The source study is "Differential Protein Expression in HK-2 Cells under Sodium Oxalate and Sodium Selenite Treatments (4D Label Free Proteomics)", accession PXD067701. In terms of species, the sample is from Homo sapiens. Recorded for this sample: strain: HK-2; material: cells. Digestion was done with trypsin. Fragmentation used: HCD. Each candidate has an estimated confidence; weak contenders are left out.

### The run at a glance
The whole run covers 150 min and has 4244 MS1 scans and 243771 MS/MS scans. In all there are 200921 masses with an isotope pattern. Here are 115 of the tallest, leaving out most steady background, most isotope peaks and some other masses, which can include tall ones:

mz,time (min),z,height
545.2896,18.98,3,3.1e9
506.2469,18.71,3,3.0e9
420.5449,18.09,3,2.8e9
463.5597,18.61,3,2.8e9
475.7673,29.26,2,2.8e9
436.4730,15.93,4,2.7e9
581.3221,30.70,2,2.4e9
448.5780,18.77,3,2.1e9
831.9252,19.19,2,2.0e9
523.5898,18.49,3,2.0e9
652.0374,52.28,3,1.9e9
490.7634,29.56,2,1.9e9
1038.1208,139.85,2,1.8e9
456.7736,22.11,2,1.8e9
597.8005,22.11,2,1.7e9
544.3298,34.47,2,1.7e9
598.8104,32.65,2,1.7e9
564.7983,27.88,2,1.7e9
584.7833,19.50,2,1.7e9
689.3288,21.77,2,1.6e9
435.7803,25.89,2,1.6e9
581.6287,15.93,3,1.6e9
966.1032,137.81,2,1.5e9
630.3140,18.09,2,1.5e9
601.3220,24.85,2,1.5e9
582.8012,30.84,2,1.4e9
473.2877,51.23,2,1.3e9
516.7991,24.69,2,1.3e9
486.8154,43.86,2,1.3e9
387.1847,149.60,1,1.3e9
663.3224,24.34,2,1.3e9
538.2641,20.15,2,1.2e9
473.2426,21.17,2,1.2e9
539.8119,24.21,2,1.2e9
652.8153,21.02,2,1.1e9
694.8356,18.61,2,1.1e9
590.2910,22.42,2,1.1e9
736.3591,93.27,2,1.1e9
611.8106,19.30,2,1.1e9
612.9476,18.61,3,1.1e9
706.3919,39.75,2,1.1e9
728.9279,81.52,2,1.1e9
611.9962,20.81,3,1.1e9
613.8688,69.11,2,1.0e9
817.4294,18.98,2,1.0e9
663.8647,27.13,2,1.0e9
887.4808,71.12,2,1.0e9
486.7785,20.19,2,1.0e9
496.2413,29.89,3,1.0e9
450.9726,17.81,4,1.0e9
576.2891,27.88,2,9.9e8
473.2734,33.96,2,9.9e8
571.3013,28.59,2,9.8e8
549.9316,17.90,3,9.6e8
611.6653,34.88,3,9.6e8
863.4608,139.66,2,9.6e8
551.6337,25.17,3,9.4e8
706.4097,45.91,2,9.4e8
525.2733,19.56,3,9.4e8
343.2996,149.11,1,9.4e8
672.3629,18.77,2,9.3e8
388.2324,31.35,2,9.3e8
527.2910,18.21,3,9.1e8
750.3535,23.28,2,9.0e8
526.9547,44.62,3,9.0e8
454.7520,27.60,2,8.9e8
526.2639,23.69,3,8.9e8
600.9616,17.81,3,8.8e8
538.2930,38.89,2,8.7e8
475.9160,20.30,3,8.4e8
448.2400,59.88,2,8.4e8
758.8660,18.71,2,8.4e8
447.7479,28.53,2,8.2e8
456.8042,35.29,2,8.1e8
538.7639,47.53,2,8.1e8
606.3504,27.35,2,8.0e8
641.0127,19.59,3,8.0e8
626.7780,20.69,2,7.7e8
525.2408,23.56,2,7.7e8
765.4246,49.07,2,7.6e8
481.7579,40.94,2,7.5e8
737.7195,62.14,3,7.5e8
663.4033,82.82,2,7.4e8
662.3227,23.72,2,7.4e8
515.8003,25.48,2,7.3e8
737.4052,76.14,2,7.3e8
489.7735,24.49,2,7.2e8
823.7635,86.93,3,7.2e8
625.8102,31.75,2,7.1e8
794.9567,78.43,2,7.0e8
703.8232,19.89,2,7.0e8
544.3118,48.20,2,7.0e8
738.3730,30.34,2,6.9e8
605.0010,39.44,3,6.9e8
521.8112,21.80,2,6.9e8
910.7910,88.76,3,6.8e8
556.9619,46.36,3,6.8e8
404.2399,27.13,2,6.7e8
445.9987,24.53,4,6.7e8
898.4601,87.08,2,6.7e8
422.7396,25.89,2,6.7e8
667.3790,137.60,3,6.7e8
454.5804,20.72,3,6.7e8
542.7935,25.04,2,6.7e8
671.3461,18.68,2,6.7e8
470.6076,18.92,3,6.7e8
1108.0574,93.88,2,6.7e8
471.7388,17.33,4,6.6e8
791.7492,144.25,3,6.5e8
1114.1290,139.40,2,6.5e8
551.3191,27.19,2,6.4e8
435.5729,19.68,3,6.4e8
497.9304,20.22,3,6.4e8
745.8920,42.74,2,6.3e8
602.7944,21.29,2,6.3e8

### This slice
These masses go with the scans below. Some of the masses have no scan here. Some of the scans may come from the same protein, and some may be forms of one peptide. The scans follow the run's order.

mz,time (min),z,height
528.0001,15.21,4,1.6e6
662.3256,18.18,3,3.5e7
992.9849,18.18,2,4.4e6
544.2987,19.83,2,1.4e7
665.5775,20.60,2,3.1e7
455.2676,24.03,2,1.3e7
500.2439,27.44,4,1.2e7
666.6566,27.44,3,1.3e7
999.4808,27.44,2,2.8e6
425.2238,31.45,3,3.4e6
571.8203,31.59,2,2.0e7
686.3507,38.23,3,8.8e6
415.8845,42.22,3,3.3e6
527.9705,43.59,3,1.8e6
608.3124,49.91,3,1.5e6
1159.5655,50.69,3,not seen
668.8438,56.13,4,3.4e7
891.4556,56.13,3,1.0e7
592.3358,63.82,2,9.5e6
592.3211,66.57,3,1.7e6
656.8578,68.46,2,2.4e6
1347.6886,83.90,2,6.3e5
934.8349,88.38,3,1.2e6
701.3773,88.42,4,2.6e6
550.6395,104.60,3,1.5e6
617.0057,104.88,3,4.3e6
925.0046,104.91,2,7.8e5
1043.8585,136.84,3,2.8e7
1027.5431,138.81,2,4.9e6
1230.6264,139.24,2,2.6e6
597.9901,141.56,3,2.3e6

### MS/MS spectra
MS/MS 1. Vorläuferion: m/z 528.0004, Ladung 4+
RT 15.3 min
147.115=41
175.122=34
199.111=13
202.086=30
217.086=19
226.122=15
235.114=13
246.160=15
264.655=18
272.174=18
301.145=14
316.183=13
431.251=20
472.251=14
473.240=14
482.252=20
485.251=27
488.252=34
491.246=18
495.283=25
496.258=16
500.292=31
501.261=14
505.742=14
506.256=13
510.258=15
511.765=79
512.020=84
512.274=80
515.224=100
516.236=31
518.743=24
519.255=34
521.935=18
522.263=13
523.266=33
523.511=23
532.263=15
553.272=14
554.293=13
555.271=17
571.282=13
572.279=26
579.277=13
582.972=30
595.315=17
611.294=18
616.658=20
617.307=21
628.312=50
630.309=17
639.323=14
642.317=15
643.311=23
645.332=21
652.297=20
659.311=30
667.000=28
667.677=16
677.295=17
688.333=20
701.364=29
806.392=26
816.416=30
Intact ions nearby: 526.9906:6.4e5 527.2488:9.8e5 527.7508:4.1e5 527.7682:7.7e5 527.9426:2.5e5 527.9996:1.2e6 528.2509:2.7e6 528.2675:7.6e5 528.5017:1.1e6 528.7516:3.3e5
Ranked matches:
1) RQDDIKDESSEFSSHSNK: 0.90
Fragment annotation:
147.115,y_1
485.251,y_4
515.224,b_4
532.263,y_14 3+
572.279,y_5
611.294,b_5-NH3
628.312,b_5
652.297,b_11 2+
659.311,y_6
677.295,y_12 2+
806.392,y_7

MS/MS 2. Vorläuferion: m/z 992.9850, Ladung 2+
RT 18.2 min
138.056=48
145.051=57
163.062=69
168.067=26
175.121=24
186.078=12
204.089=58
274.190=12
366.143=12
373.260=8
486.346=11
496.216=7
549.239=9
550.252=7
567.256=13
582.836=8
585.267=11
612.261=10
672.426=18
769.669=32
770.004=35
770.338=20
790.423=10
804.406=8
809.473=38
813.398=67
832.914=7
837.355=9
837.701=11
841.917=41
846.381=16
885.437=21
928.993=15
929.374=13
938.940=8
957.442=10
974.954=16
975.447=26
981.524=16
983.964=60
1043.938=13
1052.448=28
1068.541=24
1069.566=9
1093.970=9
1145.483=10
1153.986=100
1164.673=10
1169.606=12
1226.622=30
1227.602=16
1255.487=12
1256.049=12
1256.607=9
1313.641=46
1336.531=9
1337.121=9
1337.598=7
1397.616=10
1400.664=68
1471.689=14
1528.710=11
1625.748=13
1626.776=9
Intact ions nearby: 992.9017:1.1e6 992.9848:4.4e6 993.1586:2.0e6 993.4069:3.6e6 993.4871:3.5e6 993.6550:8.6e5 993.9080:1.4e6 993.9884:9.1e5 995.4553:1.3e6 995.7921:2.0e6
Ranked matches:
1) QSSGPGASSGTSGDHGELVVR: 0.99
Fragment annotation:
175.121,y_1
274.190,y_2
373.260,y_3
486.346,y_4
496.216,b_6-H2O
567.256,b_7-H2O
585.267,b_7
804.406,y_17-H2O 2+
809.473,y_7
813.398,y_17 2+
832.914,y_18-H2O 2+
841.917,y_18 2+
885.437,y_19 2+
981.524,y_9
983.964,p-H2O 2+
1068.541,y_10
1169.606,y_11
1226.622,y_12
1313.641,y_13
1400.664,y_14

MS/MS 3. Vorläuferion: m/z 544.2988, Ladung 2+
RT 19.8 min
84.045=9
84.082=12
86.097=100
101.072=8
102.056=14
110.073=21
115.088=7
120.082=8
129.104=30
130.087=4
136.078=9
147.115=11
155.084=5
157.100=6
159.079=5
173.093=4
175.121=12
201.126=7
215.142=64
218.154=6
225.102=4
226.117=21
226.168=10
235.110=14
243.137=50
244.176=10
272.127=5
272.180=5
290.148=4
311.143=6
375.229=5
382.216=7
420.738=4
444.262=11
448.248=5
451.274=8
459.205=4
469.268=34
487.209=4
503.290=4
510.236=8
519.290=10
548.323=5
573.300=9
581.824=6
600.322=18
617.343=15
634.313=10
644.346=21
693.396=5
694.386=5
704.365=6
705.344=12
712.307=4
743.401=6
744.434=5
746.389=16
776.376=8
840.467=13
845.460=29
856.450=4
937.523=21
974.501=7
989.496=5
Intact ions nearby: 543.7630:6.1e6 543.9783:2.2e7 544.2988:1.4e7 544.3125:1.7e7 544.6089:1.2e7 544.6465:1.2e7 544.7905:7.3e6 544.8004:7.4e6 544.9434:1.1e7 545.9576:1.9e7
Ranked matches:
1) LEVENQSLR: 0.99
Fragment annotation:
84.045,imm(E-H2O)
86.097,imm(L/I)
101.072,imm(Q)
102.056,imm(E)
175.121,y_1
215.142,a_2
243.137,b_2
503.290,y_4
600.322,y_5-NH3
617.343,y_5
746.389,y_6
845.460,y_7
974.501,y_8

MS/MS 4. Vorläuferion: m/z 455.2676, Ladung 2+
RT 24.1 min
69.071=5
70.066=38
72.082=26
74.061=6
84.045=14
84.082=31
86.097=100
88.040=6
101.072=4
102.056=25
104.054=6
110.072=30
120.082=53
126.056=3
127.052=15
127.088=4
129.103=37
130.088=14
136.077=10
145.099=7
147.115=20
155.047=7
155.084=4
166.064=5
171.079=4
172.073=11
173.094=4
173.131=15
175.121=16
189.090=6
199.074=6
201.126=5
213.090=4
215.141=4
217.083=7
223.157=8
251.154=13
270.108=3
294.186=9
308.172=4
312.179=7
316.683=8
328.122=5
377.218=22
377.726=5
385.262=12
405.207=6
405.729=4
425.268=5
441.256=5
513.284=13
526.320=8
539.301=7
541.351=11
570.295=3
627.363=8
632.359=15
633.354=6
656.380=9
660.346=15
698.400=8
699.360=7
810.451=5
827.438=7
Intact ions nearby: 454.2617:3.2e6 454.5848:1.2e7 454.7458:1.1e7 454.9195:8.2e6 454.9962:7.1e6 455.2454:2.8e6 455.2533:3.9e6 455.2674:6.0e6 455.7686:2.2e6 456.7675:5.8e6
Ranked matches:
1) VGPDGVPLR: 0.85
Fragment annotation:
70.066,imm(P)
72.082,imm(V)
86.097,imm(L/I)
88.040,imm(D)
129.103,a_2
175.121,y_1
377.218,y_7 2+
385.262,y_3
405.729,y_8 2+
541.351,y_5
656.380,y_6
810.451,y_8

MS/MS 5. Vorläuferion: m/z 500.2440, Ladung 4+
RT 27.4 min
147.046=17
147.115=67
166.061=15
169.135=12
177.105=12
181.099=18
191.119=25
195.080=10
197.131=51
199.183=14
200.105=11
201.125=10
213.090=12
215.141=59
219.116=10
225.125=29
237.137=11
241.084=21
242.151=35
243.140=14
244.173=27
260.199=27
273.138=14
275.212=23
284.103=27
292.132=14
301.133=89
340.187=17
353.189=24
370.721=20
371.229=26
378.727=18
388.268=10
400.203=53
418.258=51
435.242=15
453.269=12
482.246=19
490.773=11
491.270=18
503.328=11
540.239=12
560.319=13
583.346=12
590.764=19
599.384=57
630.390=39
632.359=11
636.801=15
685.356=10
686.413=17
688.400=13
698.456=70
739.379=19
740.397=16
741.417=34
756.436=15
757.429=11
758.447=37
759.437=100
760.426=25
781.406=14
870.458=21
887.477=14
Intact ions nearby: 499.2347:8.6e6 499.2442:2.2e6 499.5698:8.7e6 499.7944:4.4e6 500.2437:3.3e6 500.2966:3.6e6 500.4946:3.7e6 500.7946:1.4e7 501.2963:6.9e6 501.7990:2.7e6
Ranked matches:
1) YQEEFEHFQQELDKK: 0.90
Fragment annotation:
147.115,y_1
275.212,y_2
292.132,b_2
503.328,y_4
632.359,y_5
760.426,y_6
870.458,y_7-H2O

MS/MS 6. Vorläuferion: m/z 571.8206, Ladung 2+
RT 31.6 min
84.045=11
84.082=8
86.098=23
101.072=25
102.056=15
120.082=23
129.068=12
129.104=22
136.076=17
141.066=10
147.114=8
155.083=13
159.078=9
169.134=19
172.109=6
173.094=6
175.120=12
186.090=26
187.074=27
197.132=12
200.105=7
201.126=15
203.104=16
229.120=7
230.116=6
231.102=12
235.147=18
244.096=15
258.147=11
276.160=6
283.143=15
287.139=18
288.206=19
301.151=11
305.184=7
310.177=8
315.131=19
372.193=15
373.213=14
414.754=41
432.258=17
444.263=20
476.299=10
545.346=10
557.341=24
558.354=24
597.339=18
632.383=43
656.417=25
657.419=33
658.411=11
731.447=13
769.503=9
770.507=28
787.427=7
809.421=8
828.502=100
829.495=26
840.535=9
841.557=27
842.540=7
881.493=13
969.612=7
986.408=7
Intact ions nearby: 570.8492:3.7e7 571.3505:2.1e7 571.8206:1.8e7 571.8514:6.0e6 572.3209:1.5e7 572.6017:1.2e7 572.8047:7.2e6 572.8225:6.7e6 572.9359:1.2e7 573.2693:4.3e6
Ranked matches:
1) AGGEPVSLGSLR: 0.99
Fragment annotation:
84.045,imm(E-H2O)
86.098,imm(L/I)
101.072,a_2
102.056,imm(E)
129.068,b_2
175.120,y_1
186.090,b_3
244.096,internal-GGE
258.147,internal-SLG
287.139,a_4
288.206,y_2
315.131,b_4
414.754,y_8 2+
432.258,y_4
545.346,y_5
632.383,y_6
731.447,y_7
828.502,y_8

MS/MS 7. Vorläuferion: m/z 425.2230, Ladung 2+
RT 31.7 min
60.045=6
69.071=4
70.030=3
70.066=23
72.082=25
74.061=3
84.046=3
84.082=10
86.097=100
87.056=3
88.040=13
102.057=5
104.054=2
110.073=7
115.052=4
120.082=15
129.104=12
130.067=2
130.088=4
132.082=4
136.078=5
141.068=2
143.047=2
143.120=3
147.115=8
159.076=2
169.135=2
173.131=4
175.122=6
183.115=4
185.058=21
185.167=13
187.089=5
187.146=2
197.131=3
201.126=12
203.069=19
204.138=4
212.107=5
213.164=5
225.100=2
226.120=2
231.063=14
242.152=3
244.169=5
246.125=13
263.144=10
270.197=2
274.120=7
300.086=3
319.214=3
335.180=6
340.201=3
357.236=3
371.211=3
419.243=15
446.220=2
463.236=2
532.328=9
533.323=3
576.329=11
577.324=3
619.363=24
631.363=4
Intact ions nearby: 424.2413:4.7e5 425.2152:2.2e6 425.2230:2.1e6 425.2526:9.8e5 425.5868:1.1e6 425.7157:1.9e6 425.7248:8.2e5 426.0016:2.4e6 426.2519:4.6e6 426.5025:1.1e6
Ranked matches:
1) SWLQMGK: 0.85
Fragment annotation:
60.045,a_1
84.046,imm(Q-NH3)
84.082,imm(K-NH3)
86.097,imm(L/I)
104.054,imm(M)
129.104,y_1-H2O
130.088,y_1-NH3
147.115,y_1
204.138,y_2
246.125,a_2
274.120,b_2
335.180,y_3
446.220,y_4-NH3
463.236,y_4
576.329,y_5

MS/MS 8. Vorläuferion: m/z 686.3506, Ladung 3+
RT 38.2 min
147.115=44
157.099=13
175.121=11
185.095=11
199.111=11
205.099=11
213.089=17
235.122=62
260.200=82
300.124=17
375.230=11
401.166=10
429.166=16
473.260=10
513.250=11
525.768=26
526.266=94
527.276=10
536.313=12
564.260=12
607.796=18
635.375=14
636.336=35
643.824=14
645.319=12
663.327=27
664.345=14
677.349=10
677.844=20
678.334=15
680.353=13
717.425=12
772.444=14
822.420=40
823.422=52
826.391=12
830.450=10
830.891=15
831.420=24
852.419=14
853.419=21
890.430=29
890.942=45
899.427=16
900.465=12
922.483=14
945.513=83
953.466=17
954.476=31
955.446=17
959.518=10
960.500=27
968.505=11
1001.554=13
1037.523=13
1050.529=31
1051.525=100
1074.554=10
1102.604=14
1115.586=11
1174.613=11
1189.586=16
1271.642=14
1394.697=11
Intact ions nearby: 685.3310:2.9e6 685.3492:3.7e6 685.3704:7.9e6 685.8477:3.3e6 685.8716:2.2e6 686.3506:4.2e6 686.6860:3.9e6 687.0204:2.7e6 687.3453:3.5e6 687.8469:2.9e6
Ranked matches:
1) HPGSAGGVYETTQHFIDIK: 0.99
Fragment annotation:
147.115,y_1
235.122,b_2
260.200,y_2
375.230,y_3
513.250,internal-HFID
564.260,b_7
635.375,y_5
645.319,b_8-H2O
663.327,b_8
680.353,p-H2O 3+
772.444,y_6
826.391,b_9
831.420,y_15-NH3 2+
890.430,b_17-H2O 2+
899.427,b_17 2+
955.446,b_10
960.500,y_18 2+
1001.554,y_8
1102.604,y_9
1394.697,y_11

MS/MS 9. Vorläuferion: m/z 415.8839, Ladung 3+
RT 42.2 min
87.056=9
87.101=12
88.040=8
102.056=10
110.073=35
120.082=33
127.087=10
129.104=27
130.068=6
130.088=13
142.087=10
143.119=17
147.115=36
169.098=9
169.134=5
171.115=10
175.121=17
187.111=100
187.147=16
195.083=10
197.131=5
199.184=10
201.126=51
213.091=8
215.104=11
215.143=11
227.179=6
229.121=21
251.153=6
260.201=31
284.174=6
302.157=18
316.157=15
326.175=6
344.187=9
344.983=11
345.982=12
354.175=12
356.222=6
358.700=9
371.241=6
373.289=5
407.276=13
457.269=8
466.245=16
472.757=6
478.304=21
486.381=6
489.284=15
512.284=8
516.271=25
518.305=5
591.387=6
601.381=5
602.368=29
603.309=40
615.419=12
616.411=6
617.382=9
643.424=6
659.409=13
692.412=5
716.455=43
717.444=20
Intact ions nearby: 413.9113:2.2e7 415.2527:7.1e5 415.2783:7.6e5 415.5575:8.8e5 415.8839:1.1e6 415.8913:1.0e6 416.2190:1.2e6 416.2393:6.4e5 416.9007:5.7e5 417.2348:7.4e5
Ranked matches:
1) DVSDLLHQYR: 0.99
Fragment annotation:
88.040,a_1
110.073,imm(H)
175.121,y_1
187.111,a_2
215.104,b_2
302.157,y_4 2+
358.700,y_5 2+
466.245,y_3
472.757,y_7 2+
516.271,y_8 2+
603.309,y_4

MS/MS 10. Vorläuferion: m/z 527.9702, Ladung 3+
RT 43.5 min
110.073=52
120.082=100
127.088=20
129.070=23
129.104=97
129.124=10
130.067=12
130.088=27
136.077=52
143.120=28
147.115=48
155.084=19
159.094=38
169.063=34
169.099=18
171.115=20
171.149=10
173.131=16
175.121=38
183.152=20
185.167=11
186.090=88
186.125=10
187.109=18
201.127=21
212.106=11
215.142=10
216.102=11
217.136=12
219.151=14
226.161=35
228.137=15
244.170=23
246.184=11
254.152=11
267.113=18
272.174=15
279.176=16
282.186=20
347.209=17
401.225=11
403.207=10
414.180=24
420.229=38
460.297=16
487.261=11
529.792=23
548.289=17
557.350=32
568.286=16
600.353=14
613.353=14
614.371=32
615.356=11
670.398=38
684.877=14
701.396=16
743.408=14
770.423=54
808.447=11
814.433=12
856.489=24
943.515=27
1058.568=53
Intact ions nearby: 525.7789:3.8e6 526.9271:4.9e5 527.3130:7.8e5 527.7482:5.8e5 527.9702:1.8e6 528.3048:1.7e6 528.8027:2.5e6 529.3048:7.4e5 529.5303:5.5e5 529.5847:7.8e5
Ranked matches:
1) GQLPKPFAEGPLATR: 0.99
Fragment annotation:
120.082,imm(F)
169.063,b_2-NH3
175.121,y_1
186.090,b_2
254.152,b_5-NH3 2+
279.176,y_5 2+
282.186,internal-PLA
347.209,y_3
460.297,y_4
529.792,y_10 2+
557.350,y_5
614.371,y_6
743.408,y_7
814.433,y_8
943.515,y_9-H2O
1058.568,y_10

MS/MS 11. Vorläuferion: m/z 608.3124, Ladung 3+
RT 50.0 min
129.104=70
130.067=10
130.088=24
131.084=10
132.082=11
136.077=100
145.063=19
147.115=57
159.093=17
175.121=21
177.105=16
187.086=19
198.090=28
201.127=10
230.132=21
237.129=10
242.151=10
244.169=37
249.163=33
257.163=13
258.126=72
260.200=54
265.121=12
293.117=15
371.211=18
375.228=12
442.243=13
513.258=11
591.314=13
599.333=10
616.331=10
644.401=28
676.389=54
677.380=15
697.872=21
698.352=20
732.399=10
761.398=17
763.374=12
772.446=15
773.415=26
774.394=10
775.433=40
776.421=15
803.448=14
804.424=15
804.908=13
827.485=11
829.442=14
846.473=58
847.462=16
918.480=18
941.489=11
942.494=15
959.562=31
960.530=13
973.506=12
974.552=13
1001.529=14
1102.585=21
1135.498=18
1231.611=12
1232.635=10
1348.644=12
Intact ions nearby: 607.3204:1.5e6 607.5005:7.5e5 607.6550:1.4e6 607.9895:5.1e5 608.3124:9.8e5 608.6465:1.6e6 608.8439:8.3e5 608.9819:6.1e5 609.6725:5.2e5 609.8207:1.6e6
Against scan 8, this peptide measures about 234.11 Da lighter. Shared peaks include scan 8's y_1, y_2, y_3, y_6 and y_9.
Ranked matches:
1) GSAGGVYETTQHFIDIK: 0.99
Fragment annotation:
129.104,y_1-H2O
130.088,y_1-NH3
136.077,imm(Y)
145.063,b_2
147.115,y_1
198.090,b_3-H2O
260.200,y_2
375.228,y_3
442.243,y_7-NH3 2+
616.331,y_10 2+
697.872,y_11 2+
772.446,y_6
804.424,y_14 2+
1001.529,y_8
1102.585,y_9
1231.611,y_10

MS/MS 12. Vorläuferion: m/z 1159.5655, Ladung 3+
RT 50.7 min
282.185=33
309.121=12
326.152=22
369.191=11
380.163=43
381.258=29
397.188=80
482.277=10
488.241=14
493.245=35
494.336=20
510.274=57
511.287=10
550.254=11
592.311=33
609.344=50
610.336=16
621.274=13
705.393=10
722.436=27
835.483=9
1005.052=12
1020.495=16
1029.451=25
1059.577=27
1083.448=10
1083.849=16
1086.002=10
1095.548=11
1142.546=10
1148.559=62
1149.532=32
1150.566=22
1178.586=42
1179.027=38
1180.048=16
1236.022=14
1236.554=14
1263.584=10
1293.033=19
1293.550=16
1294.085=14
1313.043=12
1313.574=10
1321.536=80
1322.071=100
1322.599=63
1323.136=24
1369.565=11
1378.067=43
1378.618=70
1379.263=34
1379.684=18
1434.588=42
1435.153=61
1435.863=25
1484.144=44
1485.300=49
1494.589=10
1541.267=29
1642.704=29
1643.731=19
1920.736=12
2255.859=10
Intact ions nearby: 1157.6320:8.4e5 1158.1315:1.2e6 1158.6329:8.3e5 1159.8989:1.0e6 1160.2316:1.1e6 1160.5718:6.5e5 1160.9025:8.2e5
Ranked matches:
1) NNPAIVIIGNNGQIHYDHQN[Deamidated]DGASQALASC[Carbamidomethyl]QR: 0.80
Fragment annotation:
282.185,internal-PAI
309.121,b_3-NH3
326.152,b_3
369.191,a_4
380.163,b_4-NH3
397.188,b_4
482.277,a_5
493.245,b_5-NH3
494.336,internal-PAIVI
510.274,b_5
550.254,y_4
592.311,b_6-NH3
609.344,b_6
621.274,y_5
705.393,b_7-NH3
722.436,b_7
1020.495,y_9
1148.559,y_11
1179.027,y_21 2+
1263.584,y_12
1378.618,y_13
1643.731,y_15

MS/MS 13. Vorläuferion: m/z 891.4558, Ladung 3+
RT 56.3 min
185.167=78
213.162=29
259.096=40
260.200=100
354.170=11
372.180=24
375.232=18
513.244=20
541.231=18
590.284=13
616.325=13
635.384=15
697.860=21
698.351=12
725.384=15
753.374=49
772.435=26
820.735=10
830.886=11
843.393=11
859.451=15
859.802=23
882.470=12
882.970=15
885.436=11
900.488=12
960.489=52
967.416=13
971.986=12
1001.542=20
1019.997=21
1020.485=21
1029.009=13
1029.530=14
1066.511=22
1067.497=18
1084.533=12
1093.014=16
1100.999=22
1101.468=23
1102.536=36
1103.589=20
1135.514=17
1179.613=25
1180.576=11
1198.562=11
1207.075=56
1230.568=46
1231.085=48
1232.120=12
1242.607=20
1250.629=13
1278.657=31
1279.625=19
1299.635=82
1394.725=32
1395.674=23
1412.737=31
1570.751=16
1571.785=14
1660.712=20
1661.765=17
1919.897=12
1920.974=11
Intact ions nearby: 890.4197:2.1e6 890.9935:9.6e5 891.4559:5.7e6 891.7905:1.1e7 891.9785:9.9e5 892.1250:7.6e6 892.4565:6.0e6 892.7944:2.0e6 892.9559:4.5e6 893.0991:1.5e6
Against scan 8, this peptide measures about 615.32 Da heavier. Recurring here: scan 8's y_2, y_3, y_5, y_6, y_8, y_11 and y_18 2+. Shifted by that mass, divided by the ion's charge: scan 8's b_8 to 1278.657 (b_14 here), b_10 to 1570.751 (b_16 here), b_17 2+ to 1207.075 (b_23 2+ here).
Ranked matches:
1) LVSGMQHPGSAGGVYETTQHFIDIK: 0.99
Fragment annotation:
185.167,a_2
213.162,b_2
260.200,y_2
375.232,y_3
590.284,b_13 2+
616.325,y_10 2+
635.384,y_5
697.860,y_11 2+
725.384,a_7
753.374,b_7
772.435,y_6
820.735,y_23 3+
882.470,y_7-H2O
885.436,p-H2O 3+
900.488,y_7
960.489,y_18 2+
1001.542,y_8
1019.997,y_19-H2O 2+
1020.485,y_19-NH3 2+
1029.009,y_19 2+
1084.533,y_20-NH3 2+
1093.014,b_21 2+
1198.562,b_23-NH3 2+
1207.075,b_23 2+
1230.568,y_23 2+
1278.657,b_14
1394.725,y_11
1570.751,b_16

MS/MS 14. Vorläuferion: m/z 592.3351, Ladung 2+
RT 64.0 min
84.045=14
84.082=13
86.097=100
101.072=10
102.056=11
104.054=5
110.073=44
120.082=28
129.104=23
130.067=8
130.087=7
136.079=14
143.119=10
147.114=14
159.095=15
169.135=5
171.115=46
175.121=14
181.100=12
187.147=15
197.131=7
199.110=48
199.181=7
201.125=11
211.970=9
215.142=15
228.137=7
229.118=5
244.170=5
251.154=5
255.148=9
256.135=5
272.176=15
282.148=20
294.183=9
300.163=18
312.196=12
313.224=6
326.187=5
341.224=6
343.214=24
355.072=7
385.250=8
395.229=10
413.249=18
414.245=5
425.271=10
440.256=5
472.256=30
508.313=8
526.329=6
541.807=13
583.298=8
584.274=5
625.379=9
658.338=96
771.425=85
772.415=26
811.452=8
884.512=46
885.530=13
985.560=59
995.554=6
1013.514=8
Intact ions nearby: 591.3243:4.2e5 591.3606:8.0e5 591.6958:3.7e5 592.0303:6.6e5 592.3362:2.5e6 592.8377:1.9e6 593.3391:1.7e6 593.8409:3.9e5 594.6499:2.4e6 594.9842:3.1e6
Ranked matches:
1) TPTLLWEAPR: 0.99
Fragment annotation:
84.045,imm(E-H2O)
86.097,imm(L/I)
102.056,imm(E)
159.095,imm(W)
171.115,a_2
175.121,y_1
181.100,b_2-H2O
187.147,internal-TL-CO
197.131,internal-TL-H2O
199.110,b_2
215.142,internal-TL
255.148,y_2-NH3
272.176,y_2
282.148,b_3-H2O
294.183,internal-PTL-H2O
300.163,b_3
312.196,internal-PTL
326.187,y_3-NH3
343.214,y_3
385.250,a_4
395.229,b_4-H2O
413.249,b_4
472.256,y_4
508.313,b_5-H2O
526.329,b_5
541.807,y_9 2+
658.338,y_5
771.425,y_6
884.512,y_7
985.560,y_8

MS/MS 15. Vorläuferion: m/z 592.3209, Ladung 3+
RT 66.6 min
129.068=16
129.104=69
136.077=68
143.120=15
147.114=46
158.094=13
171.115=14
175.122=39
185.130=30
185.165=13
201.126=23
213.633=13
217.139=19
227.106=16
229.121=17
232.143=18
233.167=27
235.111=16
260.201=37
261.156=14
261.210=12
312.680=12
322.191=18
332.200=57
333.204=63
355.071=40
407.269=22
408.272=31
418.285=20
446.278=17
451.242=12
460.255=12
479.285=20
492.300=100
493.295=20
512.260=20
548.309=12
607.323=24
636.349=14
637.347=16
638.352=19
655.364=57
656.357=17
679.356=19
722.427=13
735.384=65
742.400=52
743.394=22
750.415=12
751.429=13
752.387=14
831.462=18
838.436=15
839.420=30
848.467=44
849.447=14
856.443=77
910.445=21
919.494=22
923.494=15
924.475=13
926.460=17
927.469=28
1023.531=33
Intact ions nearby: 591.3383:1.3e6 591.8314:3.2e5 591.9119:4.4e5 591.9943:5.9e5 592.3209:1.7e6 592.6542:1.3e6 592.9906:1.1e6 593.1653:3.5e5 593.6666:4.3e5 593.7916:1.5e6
Ranked matches:
1) GAVEHLQLANSYGLFR: 0.99
Fragment annotation:
129.068,b_2
136.077,imm(Y)
143.120,internal-AV-CO
158.094,y_1-NH3
171.115,internal-AV
175.122,y_1
185.130,internal-LA
201.126,internal-VE-CO
229.121,internal-VE
322.191,y_2
451.242,b_9-H2O 2+
460.255,b_9 2+
492.300,y_4
512.260,y_9-NH3 2+
607.323,b_6
655.364,y_5
735.384,b_7
742.400,y_6
831.462,b_8-NH3
838.436,y_7-H2O
839.420,y_7-NH3
848.467,b_8
856.443,y_7
910.445,y_8-NH3
919.494,b_9
927.469,y_8
1023.531,y_9-NH3

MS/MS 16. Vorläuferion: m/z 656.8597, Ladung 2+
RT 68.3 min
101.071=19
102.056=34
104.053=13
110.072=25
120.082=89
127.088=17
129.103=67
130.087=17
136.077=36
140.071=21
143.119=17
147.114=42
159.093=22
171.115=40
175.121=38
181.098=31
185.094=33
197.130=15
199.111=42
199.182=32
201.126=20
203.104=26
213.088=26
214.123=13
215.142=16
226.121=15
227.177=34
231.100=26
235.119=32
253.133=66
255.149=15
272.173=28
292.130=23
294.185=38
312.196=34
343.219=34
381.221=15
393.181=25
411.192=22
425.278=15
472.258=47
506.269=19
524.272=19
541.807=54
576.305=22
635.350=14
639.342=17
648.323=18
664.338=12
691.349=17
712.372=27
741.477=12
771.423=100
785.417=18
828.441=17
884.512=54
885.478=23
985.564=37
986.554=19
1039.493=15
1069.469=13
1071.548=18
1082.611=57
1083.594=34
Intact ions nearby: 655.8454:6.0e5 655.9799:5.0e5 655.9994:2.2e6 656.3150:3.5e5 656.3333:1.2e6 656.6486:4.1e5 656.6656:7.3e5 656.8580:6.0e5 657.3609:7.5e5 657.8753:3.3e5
Compared with scan 14, this peptide measures about 129.05 Da heavier. Shared peaks include scan 14's y_1, y_2, y_3, y_4, y_6, y_7, y_8 and y_9 2+.
Ranked matches:
1) ETPTLLWEAPR: 0.99
Fragment annotation:
102.056,a_1
159.093,imm(W)
175.121,y_1
203.104,a_2
213.088,b_2-H2O
231.100,b_2
255.149,y_2-NH3
272.173,y_2
294.185,internal-PTL-H2O
312.196,internal-PTL
343.219,y_3
411.192,b_4-H2O
425.278,internal-PTLL
472.258,y_4
524.272,b_5-H2O
541.807,y_9 2+
771.423,y_6
884.512,y_7
985.564,y_8
1082.611,y_9

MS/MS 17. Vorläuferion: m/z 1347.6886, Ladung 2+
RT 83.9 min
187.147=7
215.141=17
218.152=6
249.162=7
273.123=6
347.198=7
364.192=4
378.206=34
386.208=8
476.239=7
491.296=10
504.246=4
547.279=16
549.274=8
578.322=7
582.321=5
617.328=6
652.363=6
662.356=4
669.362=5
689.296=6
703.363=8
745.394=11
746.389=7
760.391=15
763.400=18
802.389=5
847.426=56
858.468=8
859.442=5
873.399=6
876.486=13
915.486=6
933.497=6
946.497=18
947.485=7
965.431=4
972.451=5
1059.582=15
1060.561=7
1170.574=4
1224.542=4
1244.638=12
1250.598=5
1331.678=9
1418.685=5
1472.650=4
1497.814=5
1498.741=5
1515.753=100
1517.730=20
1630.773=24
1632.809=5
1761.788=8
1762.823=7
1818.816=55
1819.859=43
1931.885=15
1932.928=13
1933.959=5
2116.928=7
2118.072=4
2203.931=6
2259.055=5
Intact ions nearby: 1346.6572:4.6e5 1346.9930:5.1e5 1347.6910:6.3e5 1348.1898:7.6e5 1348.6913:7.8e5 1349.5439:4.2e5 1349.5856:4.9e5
Ranked matches:
1) TIYISGQIGMDPSSGQLVSGGVAEEAK: 0.99
Fragment annotation:
187.147,a_2
215.141,b_2
218.152,y_2
273.123,internal-SGQ
347.198,y_3
364.192,internal-YIS
378.206,b_3
386.208,internal-ISGQ
476.239,y_4
491.296,b_4
547.279,y_5
578.322,b_5
617.328,b_6-H2O
703.363,y_7
745.394,b_7-H2O
746.389,b_7-NH3
760.391,y_8
763.400,b_7
847.426,y_9
858.468,b_8-H2O
859.442,b_8-NH3
876.486,b_8
915.486,b_9-H2O
933.497,b_9
946.497,y_10
1059.582,y_11
1244.638,y_13
1331.678,y_14
1418.685,y_15
1498.741,y_16-NH3
1515.753,y_16
1630.773,y_17

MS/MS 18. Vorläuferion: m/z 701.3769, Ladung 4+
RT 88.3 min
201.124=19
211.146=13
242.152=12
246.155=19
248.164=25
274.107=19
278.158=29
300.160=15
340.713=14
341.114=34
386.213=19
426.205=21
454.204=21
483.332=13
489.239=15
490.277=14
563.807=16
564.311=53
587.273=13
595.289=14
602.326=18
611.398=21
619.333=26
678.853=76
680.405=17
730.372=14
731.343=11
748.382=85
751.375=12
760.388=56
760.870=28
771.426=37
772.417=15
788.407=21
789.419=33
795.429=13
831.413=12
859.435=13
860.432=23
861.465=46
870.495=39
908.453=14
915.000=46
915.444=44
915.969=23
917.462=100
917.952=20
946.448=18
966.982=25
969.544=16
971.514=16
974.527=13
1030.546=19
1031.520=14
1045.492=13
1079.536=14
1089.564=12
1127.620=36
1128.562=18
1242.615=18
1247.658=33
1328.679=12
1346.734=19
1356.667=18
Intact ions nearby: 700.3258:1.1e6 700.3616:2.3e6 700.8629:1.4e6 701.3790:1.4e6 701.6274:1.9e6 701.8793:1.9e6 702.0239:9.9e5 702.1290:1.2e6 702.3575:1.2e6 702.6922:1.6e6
Ranked matches:
1) KLQIQC[Carbamidomethyl]VVEDDKVGTDLLEEEITK: 0.99
Fragment annotation:
248.164,y_2
274.107,internal-GTD
386.213,b_6 2+
483.332,b_4
611.398,b_5
619.333,y_5
730.372,y_6-H2O
731.343,y_6-NH3
748.382,y_6
771.426,b_6
795.429,y_14 2+
861.465,y_7
870.495,b_7
908.453,y_16-H2O 2+
917.462,y_16 2+
966.982,y_17 2+
969.544,b_8
971.514,b_17 2+
974.527,y_8
1089.564,y_9
1247.658,y_11
1328.679,b_23 2+
1346.734,y_12

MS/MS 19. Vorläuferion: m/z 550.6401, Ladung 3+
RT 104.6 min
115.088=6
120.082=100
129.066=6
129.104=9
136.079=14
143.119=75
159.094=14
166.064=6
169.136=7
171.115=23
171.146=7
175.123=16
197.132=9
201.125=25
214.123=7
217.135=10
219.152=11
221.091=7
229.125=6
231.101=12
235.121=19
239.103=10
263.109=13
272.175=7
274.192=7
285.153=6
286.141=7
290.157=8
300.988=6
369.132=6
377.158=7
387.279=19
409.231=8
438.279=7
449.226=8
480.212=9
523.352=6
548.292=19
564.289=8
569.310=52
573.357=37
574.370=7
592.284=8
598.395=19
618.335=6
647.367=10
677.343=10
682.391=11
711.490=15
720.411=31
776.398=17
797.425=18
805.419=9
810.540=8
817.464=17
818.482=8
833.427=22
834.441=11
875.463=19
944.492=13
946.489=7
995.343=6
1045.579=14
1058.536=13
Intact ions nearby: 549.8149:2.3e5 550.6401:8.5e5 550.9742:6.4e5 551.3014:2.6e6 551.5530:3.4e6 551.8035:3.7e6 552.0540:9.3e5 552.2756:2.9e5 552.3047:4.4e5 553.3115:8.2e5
Ranked matches:
1) GALPHEDLPFWLVR: 0.99
Fragment annotation:
120.082,imm(F)
129.066,b_2
159.094,imm(W)
175.123,y_1
274.192,y_2
387.279,y_3
573.357,y_4
720.411,y_5
805.419,a_8
817.464,y_6
833.427,b_8
1045.579,y_8

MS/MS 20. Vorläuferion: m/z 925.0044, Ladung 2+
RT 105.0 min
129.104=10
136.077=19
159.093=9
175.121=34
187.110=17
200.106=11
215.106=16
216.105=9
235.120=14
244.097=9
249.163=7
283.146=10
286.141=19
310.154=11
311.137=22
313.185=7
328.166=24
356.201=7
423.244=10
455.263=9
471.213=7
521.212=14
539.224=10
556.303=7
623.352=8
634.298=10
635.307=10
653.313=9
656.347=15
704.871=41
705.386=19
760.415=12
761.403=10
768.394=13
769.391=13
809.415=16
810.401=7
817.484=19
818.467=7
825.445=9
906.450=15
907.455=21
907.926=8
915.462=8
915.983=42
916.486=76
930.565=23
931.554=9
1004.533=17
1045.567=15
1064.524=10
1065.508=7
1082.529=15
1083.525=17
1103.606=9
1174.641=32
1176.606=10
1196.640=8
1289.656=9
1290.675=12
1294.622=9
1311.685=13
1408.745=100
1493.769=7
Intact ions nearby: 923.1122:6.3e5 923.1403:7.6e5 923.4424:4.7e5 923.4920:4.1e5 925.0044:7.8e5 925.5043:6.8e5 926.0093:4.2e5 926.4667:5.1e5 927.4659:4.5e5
Against scan 19, the neutral mass is about 199.10 Da heavier. Shared peaks include that scan's y_1 and y_8. Moved by the same mass: that scan's b_2 to 328.166 (b_4 here).
Ranked matches:
1) QAGALPHEDLPFWLVR: 0.99
Fragment annotation:
159.093,imm(W)
175.121,y_1
200.106,b_2
235.120,internal-PH
310.154,b_4-H2O
311.137,b_4-NH3
328.166,b_4
423.244,b_5-H2O
656.347,y_10 2+
704.871,y_11 2+
761.403,y_12 2+
817.484,y_6
825.445,y_14 2+
915.983,p-H2O 2+
916.486,p-NH3 2+
930.565,y_7
1045.567,y_8
1174.641,y_9
1311.685,y_10
1408.745,y_11

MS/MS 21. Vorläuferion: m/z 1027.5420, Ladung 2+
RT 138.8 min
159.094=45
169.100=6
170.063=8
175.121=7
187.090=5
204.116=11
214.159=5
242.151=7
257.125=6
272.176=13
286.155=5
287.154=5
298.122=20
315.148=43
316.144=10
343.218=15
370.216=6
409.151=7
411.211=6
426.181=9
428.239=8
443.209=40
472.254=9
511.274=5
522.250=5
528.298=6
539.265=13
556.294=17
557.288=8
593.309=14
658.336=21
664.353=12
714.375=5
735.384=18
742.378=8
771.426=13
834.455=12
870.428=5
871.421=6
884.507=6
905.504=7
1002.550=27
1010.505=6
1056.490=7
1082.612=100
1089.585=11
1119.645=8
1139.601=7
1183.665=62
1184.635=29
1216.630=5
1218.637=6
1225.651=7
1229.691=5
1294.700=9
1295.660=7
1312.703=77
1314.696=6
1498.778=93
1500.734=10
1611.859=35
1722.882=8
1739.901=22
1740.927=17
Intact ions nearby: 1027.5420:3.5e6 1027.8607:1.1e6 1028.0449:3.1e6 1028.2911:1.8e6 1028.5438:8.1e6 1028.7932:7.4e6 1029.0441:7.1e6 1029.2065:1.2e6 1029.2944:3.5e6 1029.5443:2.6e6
Compared with scan 16, the neutral mass is about 741.36 Da heavier. Recurring here: that scan's y_1, y_2, y_3, y_4, y_6, y_7 and y_9.
Ranked matches:
1) WQQLWETPTLLWEAPR: 0.99
Fragment annotation:
159.094,imm(W)
169.100,internal-AP
175.121,y_1
214.159,internal-QL-CO
242.151,internal-QL
257.125,internal-QQ
272.176,y_2
287.154,a_2
298.122,b_2-NH3
315.148,b_2
343.218,y_3
426.181,b_3-NH3
443.209,b_3
472.254,y_4
528.298,a_4
539.265,b_4-NH3
556.294,b_4
658.336,y_5
714.375,a_5
742.378,b_5
771.426,y_6
871.421,b_6
884.507,y_7
1082.612,y_9
1183.665,y_10
1294.700,y_11-H2O
1295.660,y_11-NH3
1312.703,y_11
1498.778,y_12
1611.859,y_13
1722.882,y_14-NH3

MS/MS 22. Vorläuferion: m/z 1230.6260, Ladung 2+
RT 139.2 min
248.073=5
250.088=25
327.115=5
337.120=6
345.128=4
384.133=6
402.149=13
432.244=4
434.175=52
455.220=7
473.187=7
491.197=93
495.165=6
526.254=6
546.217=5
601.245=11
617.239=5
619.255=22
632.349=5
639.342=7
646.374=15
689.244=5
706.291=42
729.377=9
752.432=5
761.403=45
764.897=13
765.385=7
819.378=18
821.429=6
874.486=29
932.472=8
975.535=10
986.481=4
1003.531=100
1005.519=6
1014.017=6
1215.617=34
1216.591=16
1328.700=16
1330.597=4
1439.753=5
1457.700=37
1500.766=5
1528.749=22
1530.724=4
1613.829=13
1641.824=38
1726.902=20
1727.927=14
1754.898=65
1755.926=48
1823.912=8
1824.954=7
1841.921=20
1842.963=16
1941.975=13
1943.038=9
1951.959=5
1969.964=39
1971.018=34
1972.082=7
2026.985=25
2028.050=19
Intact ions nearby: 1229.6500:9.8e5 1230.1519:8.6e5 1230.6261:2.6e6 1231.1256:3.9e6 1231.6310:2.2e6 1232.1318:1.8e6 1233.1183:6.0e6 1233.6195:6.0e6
Ranked matches:
1) RFQTIDIEPDIEALLSQGPSC[Carbamidomethyl]A: 0.99
Fragment annotation:
248.073,internal-SC[Carbamidomethyl]
250.088,y_2
327.115,internal-PSC[Carbamidomethyl]-H2O
337.120,y_3
345.128,internal-PSC[Carbamidomethyl]
402.149,internal-GPSC[Carbamidomethyl]
432.244,b_3
434.175,y_4
455.220,internal-DIEP
473.187,y_5-H2O
491.197,y_5
526.254,internal-PDIEA
601.245,y_6-H2O
619.255,y_6
639.342,internal-PDIEAL
646.374,b_5
706.291,y_7
729.377,b_12 2+
761.403,b_6
764.897,b_13 2+
819.378,y_8
821.429,b_14 2+
874.486,b_7
932.472,y_9
975.535,a_8
986.481,y_10-NH3
1003.531,b_8
1005.519,b_18-NH3 2+
1014.017,b_18 2+
1215.617,b_10
1328.700,b_11
1439.753,b_12-H2O
1457.700,y_14
1528.749,b_13
1824.954,b_16-NH3

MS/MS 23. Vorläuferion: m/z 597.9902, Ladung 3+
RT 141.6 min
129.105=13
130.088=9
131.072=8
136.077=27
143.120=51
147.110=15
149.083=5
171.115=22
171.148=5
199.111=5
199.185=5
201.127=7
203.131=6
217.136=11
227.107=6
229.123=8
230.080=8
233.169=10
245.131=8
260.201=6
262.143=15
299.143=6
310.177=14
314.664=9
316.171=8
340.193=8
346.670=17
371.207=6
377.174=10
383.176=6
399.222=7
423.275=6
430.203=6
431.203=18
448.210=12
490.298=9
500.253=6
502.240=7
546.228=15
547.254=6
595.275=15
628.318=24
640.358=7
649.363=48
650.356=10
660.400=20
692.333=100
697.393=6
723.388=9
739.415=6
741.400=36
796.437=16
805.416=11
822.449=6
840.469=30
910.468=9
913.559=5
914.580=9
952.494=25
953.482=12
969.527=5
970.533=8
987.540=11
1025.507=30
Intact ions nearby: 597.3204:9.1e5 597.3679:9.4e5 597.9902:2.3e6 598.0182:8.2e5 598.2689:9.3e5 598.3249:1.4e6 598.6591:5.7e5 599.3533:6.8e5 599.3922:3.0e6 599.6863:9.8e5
Ranked matches:
1) AENSIILNGSVMVSTTR: 0.65
Fragment annotation:
628.318,b_6
739.415,y_14 2+
741.400,b_7
796.437,y_15 2+

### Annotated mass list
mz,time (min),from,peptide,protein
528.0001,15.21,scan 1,RQDDIKDESSEFSSHSNK,PAXBP1
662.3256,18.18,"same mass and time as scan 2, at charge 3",QSSGPGASSGTSGDHGELVVR,a variant or close relative of EEF1D
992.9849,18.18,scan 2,QSSGPGASSGTSGDHGELVVR,a variant or close relative of EEF1D
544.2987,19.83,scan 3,LEVENQSLR,EEF1D
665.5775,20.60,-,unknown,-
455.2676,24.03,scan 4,VGPDGVPLR,GPX1
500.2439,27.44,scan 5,YQEEFEHFQQELDKK,LMAN1
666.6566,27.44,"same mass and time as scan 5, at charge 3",YQEEFEHFQQELDKK,LMAN1
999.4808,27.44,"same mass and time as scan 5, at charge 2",YQEEFEHFQQELDKK,LMAN1
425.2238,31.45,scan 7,SWLQMGK,ALG5
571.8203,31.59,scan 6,AGGEPVSLGSLR,GPX1
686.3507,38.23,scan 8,HPGSAGGVYETTQHFIDIK,LMAN1
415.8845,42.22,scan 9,DVSDLLHQYR,PSMB8
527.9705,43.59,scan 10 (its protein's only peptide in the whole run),GQLPKPFAEGPLATR,ALG9 (rests on one peptide)
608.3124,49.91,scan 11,GSAGGVYETTQHFIDIK,LMAN1
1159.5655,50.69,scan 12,NNPAIVIIGNNGQIHYDHQN[Deamidated]DGASQALASC[Carbamidomethyl]QR (uncertain),"LMAN1, if the peptide is right"
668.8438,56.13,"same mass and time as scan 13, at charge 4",LVSGMQHPGSAGGVYETTQHFIDIK,LMAN1
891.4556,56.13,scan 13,LVSGMQHPGSAGGVYETTQHFIDIK,LMAN1
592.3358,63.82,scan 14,TPTLLWEAPR,LMF2
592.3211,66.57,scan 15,GAVEHLQLANSYGLFR,LMF2
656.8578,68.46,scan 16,ETPTLLWEAPR,LMF2
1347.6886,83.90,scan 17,TIYISGQIGMDPSSGQLVSGGVAEEAK,RIDA
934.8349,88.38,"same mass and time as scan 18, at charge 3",KLQIQC[Carbamidomethyl]VVEDDKVGTDLLEEEITK,EEF1D
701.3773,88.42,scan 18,KLQIQC[Carbamidomethyl]VVEDDKVGTDLLEEEITK,EEF1D
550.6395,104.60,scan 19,GALPHEDLPFWLVR,LMF2
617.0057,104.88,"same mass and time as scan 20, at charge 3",QAGALPHEDLPFWLVR,LMF2
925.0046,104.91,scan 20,QAGALPHEDLPFWLVR,LMF2
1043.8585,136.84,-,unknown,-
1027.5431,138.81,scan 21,WQQLWETPTLLWEAPR,LMF2
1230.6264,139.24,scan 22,RFQTIDIEPDIEALLSQGPSC[Carbamidomethyl]A,GPX1
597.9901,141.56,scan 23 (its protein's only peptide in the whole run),AENSIILNGSVMVSTTR (uncertain),"SGCB, if the peptide is right (rests on one peptide)"

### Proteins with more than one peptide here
- Scans 2, 3 and 18: 3 peptides of Elongation factor 1-delta (EEF1D, P29692) or of its close relatives.
- Scans 4, 6 and 22: 3 peptides of Glutathione peroxidase 1 (GPX1, P07203). These scans cover residues 25-36, 169-177 and 182-203 of its 203 residues.
- Scans 5, 8, 11 and 13: 4 peptides of Protein ERGIC-53 (LMAN1, P49257). These scans cover residues 289-303 and 416-440 of its 510 residues. Scan 12 may belong here too.
- Scans 14, 15, 16, 19, 20 and 21: 6 peptides of Lipase maturation factor 2 (LMF2, Q9BU23). These scans cover residues 54-69, 157-172 and 441-456 of its 707 residues.